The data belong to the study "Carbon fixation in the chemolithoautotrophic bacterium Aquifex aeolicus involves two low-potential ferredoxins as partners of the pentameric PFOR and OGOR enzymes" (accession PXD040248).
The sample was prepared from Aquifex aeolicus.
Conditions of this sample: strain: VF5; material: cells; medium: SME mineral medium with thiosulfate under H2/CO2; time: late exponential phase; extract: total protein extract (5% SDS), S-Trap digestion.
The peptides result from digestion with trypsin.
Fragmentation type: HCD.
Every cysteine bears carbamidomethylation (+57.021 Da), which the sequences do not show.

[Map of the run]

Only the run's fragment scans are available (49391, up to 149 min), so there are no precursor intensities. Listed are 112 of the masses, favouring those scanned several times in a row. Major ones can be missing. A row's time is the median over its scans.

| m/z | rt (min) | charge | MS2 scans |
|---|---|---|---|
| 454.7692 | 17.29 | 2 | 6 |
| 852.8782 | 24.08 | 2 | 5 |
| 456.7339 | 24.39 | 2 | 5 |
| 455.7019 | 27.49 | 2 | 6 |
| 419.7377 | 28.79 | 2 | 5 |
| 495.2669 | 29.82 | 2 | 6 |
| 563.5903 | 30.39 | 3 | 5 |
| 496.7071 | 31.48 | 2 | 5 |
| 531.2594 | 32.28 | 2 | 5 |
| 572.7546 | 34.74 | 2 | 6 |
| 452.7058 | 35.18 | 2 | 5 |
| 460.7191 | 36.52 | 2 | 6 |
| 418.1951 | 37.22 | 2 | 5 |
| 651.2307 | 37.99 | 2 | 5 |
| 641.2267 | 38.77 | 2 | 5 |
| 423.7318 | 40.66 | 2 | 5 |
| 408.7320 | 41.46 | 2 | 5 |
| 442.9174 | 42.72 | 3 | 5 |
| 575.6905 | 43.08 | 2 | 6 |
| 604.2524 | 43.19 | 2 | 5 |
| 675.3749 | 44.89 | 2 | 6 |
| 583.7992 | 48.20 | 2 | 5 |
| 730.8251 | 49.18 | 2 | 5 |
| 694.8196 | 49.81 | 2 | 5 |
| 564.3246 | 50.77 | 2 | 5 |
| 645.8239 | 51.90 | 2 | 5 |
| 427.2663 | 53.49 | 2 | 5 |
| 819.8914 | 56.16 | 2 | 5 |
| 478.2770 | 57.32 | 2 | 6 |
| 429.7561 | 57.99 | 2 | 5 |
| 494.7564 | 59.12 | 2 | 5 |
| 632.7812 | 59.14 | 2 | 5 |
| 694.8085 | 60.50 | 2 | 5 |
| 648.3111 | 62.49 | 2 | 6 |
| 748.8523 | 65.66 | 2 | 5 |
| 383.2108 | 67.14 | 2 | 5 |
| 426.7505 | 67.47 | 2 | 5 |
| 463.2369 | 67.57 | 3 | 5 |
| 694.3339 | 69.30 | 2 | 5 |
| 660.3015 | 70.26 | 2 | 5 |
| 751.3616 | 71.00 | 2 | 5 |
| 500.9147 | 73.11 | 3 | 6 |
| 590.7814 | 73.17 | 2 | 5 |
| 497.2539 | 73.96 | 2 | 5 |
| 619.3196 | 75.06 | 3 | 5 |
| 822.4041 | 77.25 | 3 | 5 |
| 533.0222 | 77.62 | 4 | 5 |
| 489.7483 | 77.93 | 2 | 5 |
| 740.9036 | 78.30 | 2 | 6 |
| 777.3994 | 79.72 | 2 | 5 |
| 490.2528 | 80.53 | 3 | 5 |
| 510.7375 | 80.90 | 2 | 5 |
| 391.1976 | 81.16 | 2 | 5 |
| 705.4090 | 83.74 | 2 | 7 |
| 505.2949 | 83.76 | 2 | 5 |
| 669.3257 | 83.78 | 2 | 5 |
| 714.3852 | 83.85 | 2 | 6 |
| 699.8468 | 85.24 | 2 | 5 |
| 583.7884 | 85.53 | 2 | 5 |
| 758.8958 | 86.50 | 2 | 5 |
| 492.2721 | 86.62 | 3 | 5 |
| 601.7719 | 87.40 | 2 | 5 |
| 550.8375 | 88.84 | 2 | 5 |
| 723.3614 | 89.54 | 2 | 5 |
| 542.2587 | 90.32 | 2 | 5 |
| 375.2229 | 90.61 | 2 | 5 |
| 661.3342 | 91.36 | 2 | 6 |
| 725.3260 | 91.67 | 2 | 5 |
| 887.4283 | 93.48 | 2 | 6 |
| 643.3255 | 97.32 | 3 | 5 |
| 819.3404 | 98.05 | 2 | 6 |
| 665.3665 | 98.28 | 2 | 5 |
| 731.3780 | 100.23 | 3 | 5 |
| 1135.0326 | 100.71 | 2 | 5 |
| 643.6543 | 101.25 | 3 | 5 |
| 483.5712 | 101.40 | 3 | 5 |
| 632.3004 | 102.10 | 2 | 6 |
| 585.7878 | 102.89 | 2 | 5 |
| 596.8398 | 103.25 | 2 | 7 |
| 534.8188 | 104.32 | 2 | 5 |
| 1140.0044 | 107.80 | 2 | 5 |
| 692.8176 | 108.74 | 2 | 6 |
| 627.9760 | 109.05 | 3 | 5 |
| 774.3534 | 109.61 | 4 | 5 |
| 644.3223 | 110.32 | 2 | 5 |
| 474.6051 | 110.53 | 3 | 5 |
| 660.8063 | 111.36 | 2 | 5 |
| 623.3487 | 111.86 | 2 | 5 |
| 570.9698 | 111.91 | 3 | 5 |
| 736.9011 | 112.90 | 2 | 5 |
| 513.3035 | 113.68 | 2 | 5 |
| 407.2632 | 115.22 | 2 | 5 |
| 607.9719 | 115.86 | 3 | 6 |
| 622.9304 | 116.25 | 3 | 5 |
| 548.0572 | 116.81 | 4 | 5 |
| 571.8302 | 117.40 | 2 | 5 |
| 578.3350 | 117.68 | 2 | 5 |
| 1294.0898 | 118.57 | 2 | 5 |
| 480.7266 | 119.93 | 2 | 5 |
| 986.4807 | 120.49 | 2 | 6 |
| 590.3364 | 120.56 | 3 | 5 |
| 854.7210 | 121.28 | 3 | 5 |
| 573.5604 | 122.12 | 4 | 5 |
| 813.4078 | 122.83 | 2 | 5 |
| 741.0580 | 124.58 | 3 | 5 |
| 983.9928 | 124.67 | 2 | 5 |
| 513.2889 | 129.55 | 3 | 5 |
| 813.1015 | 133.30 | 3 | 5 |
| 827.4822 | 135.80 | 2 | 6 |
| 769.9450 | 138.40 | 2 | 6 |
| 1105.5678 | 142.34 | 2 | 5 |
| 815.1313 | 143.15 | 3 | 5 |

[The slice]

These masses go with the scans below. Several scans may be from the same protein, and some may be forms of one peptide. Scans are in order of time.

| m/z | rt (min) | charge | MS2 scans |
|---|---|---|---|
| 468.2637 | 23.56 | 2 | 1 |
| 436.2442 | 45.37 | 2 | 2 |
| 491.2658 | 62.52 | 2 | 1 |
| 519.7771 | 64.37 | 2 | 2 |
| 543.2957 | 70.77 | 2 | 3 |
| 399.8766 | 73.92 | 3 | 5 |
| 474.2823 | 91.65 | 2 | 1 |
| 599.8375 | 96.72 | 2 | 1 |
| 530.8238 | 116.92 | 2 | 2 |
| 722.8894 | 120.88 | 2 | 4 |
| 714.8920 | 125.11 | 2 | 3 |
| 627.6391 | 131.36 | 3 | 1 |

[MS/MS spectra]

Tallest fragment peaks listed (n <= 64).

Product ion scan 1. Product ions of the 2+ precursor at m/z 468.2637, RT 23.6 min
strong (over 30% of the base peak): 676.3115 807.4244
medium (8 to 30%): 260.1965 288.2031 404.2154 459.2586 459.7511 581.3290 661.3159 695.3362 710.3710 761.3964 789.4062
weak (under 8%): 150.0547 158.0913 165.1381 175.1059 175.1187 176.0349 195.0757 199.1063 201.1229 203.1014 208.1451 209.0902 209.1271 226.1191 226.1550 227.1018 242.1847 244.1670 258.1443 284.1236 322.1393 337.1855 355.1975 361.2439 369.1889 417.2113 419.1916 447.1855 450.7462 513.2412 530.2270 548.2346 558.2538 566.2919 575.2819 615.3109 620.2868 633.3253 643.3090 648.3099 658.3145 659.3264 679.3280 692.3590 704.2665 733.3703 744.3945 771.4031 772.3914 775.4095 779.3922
Candidates, best first:
* KPEGYTLK (99%)
Protein: Rieske-I iron sulfur protein (petA, O66460)
Peak labels: 260.1965 y2 +LK; 361.2439 y3 +T; 581.3290 y5 +GY; 710.3710 y6 +E; 807.4244 y7 +P; 404.2154 y7(2+); 226.1550 b2 +KP; 355.1975 b3 +E; 575.2819 b5 +GY; 789.4062 b7 +TL; 242.1847 y2-H2O; 692.3590 y6-H2O; 208.1451 b2-H2O; 209.1271 b2-NH3; 337.1855 b3-H2O; 558.2538 b5-NH3; 658.3145 b6-H2O; 771.4031 b7-H2O; 772.3914 b7-NH3; 459.2586 precursor-H2O(2+); 459.7511 precursor-NH3(2+); 199.1063 PE-CO internal; 209.0902 PE-H2O internal; 227.1018 PE internal; 284.1236 PEG internal; 322.1393 GYT internal; 447.1855 PEGY internal; 548.2346 PEGYT internal; 661.3159 PEGYTL internal

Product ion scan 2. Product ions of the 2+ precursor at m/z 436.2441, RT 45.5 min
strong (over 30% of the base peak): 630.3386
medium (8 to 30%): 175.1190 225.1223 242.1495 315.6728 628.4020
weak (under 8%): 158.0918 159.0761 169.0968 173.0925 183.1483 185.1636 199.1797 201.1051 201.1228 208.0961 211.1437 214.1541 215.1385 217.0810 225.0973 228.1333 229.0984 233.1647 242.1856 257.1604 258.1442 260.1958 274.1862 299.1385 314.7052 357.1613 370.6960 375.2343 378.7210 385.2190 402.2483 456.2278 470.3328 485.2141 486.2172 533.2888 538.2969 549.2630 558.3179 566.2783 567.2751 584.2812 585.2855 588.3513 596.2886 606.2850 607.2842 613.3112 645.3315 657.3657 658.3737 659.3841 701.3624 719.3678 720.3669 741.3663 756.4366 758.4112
Candidates, best first:
* IQPMQVR (99%)
Protein: Rieske-I iron sulfur protein (petA, O66460)
Peak labels: 175.1190 y1 +R; 274.1862 y2 +V; 402.2483 y3 +Q; 533.2888 y4 +M; 630.3386 y5 +P; 315.6728 y5(2+); 242.1495 b2 +IQ; 158.0918 y1-NH3; 257.1604 y2-NH3; 385.2190 y3-NH3; 613.3112 y5-NH3; 741.3663 y6-NH3; 225.1223 b2-NH3; 214.1541 a2; 201.1051 PM-CO internal; 228.1333 QV internal; 229.0984 PM internal; 357.1613 QPM internal; 456.2278 PMQV internal; 485.2141 QPMQ internal

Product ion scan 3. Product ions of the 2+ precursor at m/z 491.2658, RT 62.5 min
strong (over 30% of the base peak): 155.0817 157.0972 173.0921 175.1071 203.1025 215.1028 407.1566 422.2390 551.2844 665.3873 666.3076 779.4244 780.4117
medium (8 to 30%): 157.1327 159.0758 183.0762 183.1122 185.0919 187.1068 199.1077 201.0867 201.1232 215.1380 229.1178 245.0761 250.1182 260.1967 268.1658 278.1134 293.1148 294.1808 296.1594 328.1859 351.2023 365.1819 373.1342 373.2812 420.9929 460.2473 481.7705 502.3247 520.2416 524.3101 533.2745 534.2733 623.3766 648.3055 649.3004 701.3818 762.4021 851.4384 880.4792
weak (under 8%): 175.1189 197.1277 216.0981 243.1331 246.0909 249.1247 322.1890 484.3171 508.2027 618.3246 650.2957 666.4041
Candidates, best first:
* TTNYEILK (99%)
Protein: Rieske-I iron sulfur protein (petA, O66460)
Peak labels: 260.1967 y2 +LK; 373.2812 y3 +I; 502.3247 y4 +E; 665.3873 y5 +Y; 779.4244 y6 +N; 880.4792 y7 +T; 203.1025 b2 +TT; 484.3171 y4-H2O; 762.4021 y6-NH3; 185.0919 b2-H2O; 175.1071 a2; 407.1566 NYE internal; 508.2027 TNYE internal; 520.2416 NYEI internal

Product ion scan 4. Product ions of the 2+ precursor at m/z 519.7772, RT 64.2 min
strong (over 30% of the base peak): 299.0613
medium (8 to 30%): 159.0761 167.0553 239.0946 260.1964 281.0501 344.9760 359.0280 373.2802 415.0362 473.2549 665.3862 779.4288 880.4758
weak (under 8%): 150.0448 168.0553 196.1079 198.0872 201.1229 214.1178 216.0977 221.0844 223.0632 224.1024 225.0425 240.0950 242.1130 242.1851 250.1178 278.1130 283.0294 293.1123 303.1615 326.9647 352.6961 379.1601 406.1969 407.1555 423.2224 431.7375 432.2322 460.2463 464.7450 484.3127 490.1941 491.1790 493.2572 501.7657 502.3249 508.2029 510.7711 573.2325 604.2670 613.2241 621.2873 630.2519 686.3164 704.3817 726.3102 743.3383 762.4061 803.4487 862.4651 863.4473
Relative to scan 3, the neutral mass is about 57.02 Da heavier. The peaks in common include that scan's y2, y3, y4, y5, y6 and y7.
Candidates, best first:
* GTTNYEILK (99%)
Protein: Rieske-I iron sulfur protein (petA, O66460)
Peak labels: 260.1964 y2 +LK; 373.2802 y3 +I; 502.3249 y4 +E; 665.3862 y5 +Y; 779.4288 y6 +N; 880.4758 y7 +T; 159.0761 b2 +GT; 242.1851 y2-H2O; 484.3127 y4-H2O; 762.4061 y6-NH3; 862.4651 y7-H2O; 863.4473 y7-NH3; 431.7375 y7-H2O(2+); 432.2322 y7-NH3(2+); 242.1130 b3-H2O; 510.7711 precursor-H2O(2+); 379.1601 TNY internal; 406.1969 YEI internal; 407.1555 NYE internal; 508.2029 TNYE internal

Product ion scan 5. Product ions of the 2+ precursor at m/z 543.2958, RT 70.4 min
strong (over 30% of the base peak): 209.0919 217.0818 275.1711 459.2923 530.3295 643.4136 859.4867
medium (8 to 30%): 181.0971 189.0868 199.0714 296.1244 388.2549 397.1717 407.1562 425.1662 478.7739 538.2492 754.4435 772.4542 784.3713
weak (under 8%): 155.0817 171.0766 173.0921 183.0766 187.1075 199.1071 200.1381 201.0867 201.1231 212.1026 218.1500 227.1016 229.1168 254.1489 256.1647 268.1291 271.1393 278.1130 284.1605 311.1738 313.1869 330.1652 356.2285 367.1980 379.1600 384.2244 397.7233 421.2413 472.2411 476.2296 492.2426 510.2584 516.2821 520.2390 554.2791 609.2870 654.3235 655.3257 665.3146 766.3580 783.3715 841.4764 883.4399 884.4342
Candidates, best first:
* EPSEIAALGAK (99%)
Protein: Rieske-I iron sulfur protein (petA, O66460)
Peak labels: 218.1500 y2 +AK; 275.1711 y3 +G; 388.2549 y4 +L; 459.2923 y5 +A; 530.3295 y6 +A; 643.4136 y7 +I; 772.4542 y8 +E; 859.4867 y9 +S; 478.7739 y10(2+) +P; 227.1016 b2 +EP; 200.1381 y2-H2O; 201.1231 y2-NH3; 754.4435 y8-H2O; 841.4764 y9-H2O; 421.2413 y9-H2O(2+); 209.0919 b2-H2O; 296.1244 b3-H2O; 425.1662 b4-H2O; 538.2492 b5-H2O; 609.2870 b6-H2O; 199.1071 a2; 189.0868 SE-CO internal; 199.0714 SE-H2O internal; 217.0818 SE internal; 256.1647 IAA internal; 313.1869 AALG internal; 330.1652 SEI internal

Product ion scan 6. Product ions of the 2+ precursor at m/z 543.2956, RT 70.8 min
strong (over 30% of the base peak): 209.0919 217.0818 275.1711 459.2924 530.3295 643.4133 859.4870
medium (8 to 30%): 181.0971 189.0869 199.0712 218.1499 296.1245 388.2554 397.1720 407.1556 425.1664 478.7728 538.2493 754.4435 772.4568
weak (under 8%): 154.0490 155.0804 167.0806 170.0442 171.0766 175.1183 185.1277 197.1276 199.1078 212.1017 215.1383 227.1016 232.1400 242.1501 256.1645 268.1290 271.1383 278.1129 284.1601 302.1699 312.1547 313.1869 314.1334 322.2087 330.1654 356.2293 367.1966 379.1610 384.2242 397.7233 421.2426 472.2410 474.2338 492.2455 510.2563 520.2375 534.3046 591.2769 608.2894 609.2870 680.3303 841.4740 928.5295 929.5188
The same precursor as scan 5 and at about the same time. Recurring here: that scan's y3, y4, y5, y6, y7, y8, y9 and y10(2+).
Candidates, best first:
* EPSEIAALGAK (99%)
Protein: Rieske-I iron sulfur protein (petA, O66460)
Peak labels: 218.1499 y2 +AK; 275.1711 y3 +G; 388.2554 y4 +L; 459.2924 y5 +A; 530.3295 y6 +A; 643.4133 y7 +I; 322.2087 y7(2+); 772.4568 y8 +E; 859.4870 y9 +S; 478.7728 y10(2+) +P; 227.1016 b2 +EP; 314.1334 b3 +S; 754.4435 y8-H2O; 841.4740 y9-H2O; 421.2426 y9-H2O(2+); 209.0919 b2-H2O; 296.1245 b3-H2O; 425.1664 b4-H2O; 538.2493 b5-H2O; 609.2870 b6-H2O; 680.3303 b7-H2O; 199.1078 a2; 185.1277 IA internal; 189.0869 SE-CO internal; 199.0712 SE-H2O internal; 217.0818 SE internal; 242.1501 ALG internal; 256.1645 IAA internal; 312.1547 SEI-H2O internal; 313.1869 AALG internal; 330.1654 SEI internal

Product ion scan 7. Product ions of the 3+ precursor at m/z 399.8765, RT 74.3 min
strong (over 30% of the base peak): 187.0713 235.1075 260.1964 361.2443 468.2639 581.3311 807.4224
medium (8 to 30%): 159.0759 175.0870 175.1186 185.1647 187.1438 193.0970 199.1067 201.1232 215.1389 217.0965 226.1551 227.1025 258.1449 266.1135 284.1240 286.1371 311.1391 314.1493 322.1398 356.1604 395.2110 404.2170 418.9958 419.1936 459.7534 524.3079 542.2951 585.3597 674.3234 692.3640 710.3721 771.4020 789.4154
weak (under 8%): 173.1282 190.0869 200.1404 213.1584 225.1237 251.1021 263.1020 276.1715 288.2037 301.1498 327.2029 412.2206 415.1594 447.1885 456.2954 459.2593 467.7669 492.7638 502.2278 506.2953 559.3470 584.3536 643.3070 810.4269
Against scan 1, the neutral mass is about 262.09 Da heavier. Recurring here: that scan's y2, y3, y5, y6, y7 and y7(2+).
Candidates, best first:
* DFKPEGYTLK (99%)
Protein: Rieske-I iron sulfur protein (petA, O66460)
Peak labels: 260.1964 y2 +LK; 361.2443 y3 +T; 524.3079 y4 +Y; 581.3311 y5 +G; 710.3721 y6 +E; 807.4224 y7 +P; 404.2170 y7(2+); 468.2639 y8(2+) +K; 263.1020 b2 +DF; 674.3234 b6; 419.1936 b7(2+) +Y; 506.2953 y4-H2O; 692.3640 y6-H2O; 789.4154 y7-H2O; 395.2110 y7-H2O(2+); 459.2593 y8-H2O(2+); 459.7534 y8-NH3(2+); 235.1075 a2; 159.0759 EG-CO internal; 187.0713 EG internal; 187.1438 TL-CO internal; 199.1067 PE-CO internal; 215.1389 TL internal; 226.1551 KP internal; 227.1025 PE internal; 266.1135 PEG-H2O internal; 276.1715 FK internal; 284.1240 PEG internal; 322.1398 GYT internal; 412.2206 KPEG internal; 447.1885 PEGY internal

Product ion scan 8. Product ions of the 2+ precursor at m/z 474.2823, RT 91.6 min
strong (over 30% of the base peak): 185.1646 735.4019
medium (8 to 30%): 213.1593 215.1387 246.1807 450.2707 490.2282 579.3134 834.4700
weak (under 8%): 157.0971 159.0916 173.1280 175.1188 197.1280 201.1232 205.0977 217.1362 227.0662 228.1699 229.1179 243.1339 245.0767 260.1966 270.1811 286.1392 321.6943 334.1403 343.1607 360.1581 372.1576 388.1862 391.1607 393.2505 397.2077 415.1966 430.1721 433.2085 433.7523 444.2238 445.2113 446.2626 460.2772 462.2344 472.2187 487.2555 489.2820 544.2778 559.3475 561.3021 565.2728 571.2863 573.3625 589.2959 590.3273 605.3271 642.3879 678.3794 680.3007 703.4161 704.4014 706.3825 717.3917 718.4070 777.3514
Candidates, best first:
* IVGVEGFVK (99%)
Protein: Rieske-I iron sulfur protein (petA, O66460)
Peak labels: 246.1807 y2 +VK; 393.2505 y3 +F; 450.2707 y4 +G; 579.3134 y5 +E; 678.3794 y6 +V; 735.4019 y7 +G; 834.4700 y8 +V; 213.1593 b2 +IV; 270.1811 b3 +G; 228.1699 y2-H2O; 561.3021 y5-H2O; 717.3917 y7-H2O; 185.1646 a2; 157.0971 VG internal; 201.1232 VE-CO internal; 205.0977 GF internal; 229.1179 VE internal; 286.1392 GVE internal; 334.1403 EGF internal; 343.1607 GVEG internal; 433.2085 VEGF internal

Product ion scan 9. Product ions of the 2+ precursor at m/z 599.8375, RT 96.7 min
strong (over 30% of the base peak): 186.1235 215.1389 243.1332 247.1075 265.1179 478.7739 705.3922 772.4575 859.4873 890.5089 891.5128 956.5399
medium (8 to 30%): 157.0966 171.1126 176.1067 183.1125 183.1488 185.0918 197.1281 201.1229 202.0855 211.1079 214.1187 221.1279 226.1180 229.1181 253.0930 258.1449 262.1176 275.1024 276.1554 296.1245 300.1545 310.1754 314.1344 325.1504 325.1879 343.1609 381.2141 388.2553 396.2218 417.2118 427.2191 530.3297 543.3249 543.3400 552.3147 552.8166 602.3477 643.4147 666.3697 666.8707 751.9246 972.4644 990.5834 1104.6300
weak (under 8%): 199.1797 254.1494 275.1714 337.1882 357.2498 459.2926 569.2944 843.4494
Against scan 5, this peptide measures about 113.08 Da heavier. Shared peaks include that scan's y3, y4, y5, y6, y7, y8, y9 and y10(2+).
Candidates, best first:
* LEPSEIAALGAK (99%)
Protein: Rieske-I iron sulfur protein (petA, O66460)
Peak labels: 275.1714 y3 +GAK; 388.2553 y4 +L; 459.2926 y5 +A; 530.3297 y6 +A; 643.4147 y7 +I; 772.4575 y8 +E; 859.4873 y9 +S; 956.5399 y10 +P; 478.7739 y10(2+); 243.1332 b2 +LE; 427.2191 b4 +PS; 201.1229 y2-NH3; 258.1449 y3-NH3; 215.1389 a2; 296.1245 EPS-H2O internal; 314.1344 EPS internal; 569.2944 PSEIAA internal

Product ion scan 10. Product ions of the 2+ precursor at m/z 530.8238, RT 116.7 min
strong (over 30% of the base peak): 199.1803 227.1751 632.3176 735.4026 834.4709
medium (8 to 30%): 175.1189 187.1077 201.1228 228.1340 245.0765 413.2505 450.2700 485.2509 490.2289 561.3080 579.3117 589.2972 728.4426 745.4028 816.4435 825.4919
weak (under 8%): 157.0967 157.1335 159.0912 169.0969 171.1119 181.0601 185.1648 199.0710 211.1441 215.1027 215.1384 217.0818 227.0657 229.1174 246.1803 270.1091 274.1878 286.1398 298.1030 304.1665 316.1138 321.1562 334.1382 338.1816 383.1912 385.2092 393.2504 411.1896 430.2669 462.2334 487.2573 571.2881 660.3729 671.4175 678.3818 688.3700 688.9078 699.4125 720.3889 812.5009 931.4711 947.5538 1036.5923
Relative to scan 8, the neutral mass is about 113.08 Da heavier. Recurring here: scan 8's y2, y3, y4, y5, y6, y7 and y8.
Candidates, best first:
* LIVGVEGFVK (99%)
Protein: Rieske-I iron sulfur protein (petA, O66460)
Peak labels: 246.1803 y2 +VK; 393.2504 y3 +F; 450.2700 y4 +G; 579.3117 y5 +E; 678.3818 y6 +V; 735.4026 y7 +G; 834.4709 y8 +V; 947.5538 y9 +I; 227.1751 b2 +LI; 561.3080 y5-H2O; 660.3729 y6-H2O; 199.1803 a2; 157.0967 VG internal; 201.1228 VE-CO internal; 229.1174 VE internal; 286.1398 GVE internal; 304.1665 GFV internal; 334.1382 EGF internal; 385.2092 VGVE internal

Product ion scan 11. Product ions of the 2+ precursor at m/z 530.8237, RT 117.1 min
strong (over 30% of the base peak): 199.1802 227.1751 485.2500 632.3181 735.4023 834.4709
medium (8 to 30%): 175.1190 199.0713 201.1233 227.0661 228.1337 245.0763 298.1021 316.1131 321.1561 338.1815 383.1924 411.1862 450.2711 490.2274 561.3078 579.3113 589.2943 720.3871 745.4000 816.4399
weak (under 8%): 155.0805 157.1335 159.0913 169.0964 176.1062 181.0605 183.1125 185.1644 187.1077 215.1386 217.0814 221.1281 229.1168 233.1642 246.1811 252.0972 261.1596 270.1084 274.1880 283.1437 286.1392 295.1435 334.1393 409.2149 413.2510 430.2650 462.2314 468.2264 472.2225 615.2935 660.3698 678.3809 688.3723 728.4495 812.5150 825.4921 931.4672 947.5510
Same precursor as scan 10 and at about the same time. Recurring here: that scan's b2, y2, y4, y5, y6, y7, y8 and y9.
Candidates, best first:
* LIVGVEGFVK (99%)
Protein: Rieske-I iron sulfur protein (petA, O66460)
Peak labels: 246.1811 y2 +VK; 450.2711 y4 +GF; 579.3113 y5 +E; 678.3809 y6 +V; 735.4023 y7 +G; 834.4709 y8 +V; 947.5510 y9 +I; 227.1751 b2 +LI; 561.3078 y5-H2O; 660.3698 y6-H2O; 199.1802 a2; 286.1392 GVE internal; 334.1393 EGF internal

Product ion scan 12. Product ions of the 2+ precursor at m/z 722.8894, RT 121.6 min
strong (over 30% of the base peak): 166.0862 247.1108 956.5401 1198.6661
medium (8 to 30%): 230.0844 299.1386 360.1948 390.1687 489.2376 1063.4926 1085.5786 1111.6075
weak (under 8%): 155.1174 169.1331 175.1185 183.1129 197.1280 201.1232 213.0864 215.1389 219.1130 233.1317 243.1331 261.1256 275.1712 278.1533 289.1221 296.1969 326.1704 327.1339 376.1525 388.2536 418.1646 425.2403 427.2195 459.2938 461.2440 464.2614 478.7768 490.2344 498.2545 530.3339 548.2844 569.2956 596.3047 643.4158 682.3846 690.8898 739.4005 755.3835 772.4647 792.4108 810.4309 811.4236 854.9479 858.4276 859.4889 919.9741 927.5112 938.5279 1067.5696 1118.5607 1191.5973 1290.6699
Compared with scan 9, this peptide measures about 246.10 Da heavier. Shared peaks include that scan's y4, y5, y6, y7, y8, y9, y10 and y10(2+). Moved by the same mass: that scan's b2 to 489.2376 (b4 here).
Candidates, best first:
* VM[+15.9949]LEPSEIAALGAK (99%)
Protein: Rieske-I iron sulfur protein (petA, O66460)
Peak labels: 275.1712 y3 +GAK; 388.2536 y4 +L; 459.2938 y5 +A; 530.3339 y6 +A; 643.4158 y7 +I; 772.4647 y8 +E; 859.4889 y9 +S; 956.5401 y10 +P; 478.7768 y10(2+); 1085.5786 y11 +E; 1198.6661 y12 +L; 247.1108 b2 +VM[+15.9949]; 360.1948 b3 +L; 489.2376 b4 +E; 201.1232 y2-NH3; 938.5279 y10-H2O; 1067.5696 y11-H2O; 183.1129 b2-CH4SO; 296.1969 b3-CH4SO; 425.2403 b4-CH4SO; 219.1130 a2; 461.2440 a4; 690.8898 precursor-CH4SO(2+); 215.1389 LE-CO internal; 233.1317 M[+15.9949]L-CO internal; 243.1331 LE internal; 261.1256 M[+15.9949]L internal; 390.1687 M[+15.9949]LE internal; 427.2195 LEPS internal; 498.2545 PSEIA internal; 569.2956 PSEIAA internal

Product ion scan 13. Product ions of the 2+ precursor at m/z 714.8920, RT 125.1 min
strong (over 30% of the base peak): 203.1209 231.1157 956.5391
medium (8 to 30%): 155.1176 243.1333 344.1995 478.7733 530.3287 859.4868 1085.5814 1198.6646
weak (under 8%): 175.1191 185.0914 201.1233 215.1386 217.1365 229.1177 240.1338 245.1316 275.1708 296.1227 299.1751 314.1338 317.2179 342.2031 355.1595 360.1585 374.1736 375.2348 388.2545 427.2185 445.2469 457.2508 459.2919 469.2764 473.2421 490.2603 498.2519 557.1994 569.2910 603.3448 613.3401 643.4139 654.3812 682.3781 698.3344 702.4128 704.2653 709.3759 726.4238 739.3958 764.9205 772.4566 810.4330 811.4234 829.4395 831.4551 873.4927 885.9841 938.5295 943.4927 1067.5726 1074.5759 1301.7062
Against scan 12, the neutral mass is about 15.99 Da lighter. Shared peaks include that scan's y6, y7, y8, y9, y10, y10(2+), y11 and y12. Shifted by that mass: scan 12's b2 to 231.1157, b3 to 344.1995, b4 to 473.2421.
Candidates, best first:
* VMLEPSEIAALGAK (99%)
Protein: Rieske-I iron sulfur protein (petA, O66460)
Peak labels: 275.1708 y3 +GAK; 388.2545 y4 +L; 459.2919 y5 +A; 530.3287 y6 +A; 643.4139 y7 +I; 772.4566 y8 +E; 859.4868 y9 +S; 956.5391 y10 +P; 478.7733 y10(2+); 1085.5814 y11 +E; 1198.6646 y12 +L; 231.1157 b2 +VM; 344.1995 b3 +L; 473.2421 b4 +E; 201.1233 y2-NH3; 938.5295 y10-H2O; 1067.5726 y11-H2O; 203.1209 a2; 445.2469 a4; 185.0914 PS internal; 215.1386 LE-CO internal; 217.1365 ML-CO internal; 243.1333 LE internal; 245.1316 ML internal; 296.1227 EPS-H2O internal; 314.1338 EPS internal; 374.1736 MLE internal; 427.2185 LEPS internal; 498.2519 PSEIA internal; 569.2910 PSEIAA internal

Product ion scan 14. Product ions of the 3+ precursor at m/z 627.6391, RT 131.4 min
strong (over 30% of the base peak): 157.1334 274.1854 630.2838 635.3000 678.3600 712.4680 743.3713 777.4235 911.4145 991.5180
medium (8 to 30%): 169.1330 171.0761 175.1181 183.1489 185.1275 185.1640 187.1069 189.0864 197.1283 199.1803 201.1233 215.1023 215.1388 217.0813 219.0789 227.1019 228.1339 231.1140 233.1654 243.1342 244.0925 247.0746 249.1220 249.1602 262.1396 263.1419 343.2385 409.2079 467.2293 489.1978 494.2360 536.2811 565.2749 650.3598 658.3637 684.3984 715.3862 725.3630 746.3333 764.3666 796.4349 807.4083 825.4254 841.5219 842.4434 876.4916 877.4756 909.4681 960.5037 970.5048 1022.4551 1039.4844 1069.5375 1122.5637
Candidates, best first:
* HTLDYLVQFEPEFDK (99%)
Protein: DNA helicase (helX, O67840)
Peak labels: 262.1396 y2 +DK; 409.2079 y3 +F; 635.3000 y5 +PE; 911.4145 y7 +FE; 1039.4844 y8 +Q; 467.2293 b4; 630.2838 b5 +Y; 743.3713 b6 +L; 842.4434 b7 +V; 970.5048 b8 +Q; 746.3333 y6-H2O; 1022.4551 y8-NH3; 725.3630 b6-H2O; 489.1978 PEFD internal

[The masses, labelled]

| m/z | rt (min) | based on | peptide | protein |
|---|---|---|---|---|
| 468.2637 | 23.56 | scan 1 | KPEGYTLK | petA |
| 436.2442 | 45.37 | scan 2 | IQPMQVR | petA |
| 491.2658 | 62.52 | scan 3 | TTNYEILK | petA |
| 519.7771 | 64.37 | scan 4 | GTTNYEILK | petA |
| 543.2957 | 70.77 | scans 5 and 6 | EPSEIAALGAK | petA |
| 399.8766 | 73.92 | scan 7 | DFKPEGYTLK | petA |
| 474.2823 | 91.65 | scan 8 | IVGVEGFVK | petA |
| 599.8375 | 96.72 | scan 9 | LEPSEIAALGAK | petA |
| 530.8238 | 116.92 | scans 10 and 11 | LIVGVEGFVK | petA |
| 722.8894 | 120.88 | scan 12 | VM[+15.9949]LEPSEIAALGAK | petA |
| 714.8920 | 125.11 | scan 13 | VMLEPSEIAALGAK | petA |
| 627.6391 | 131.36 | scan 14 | HTLDYLVQFEPEFDK | helX |

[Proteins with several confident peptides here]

- Scans 1, 2, 3, 4, 5, 6, 7, 8, 9, 10, 11, 12 and 13: 10 peptides of Rieske-I iron sulfur protein (petA, O66460). These scans cover residues 31-44, 52-58, 75-84, 92-100 and 169-178 of its 181 residues.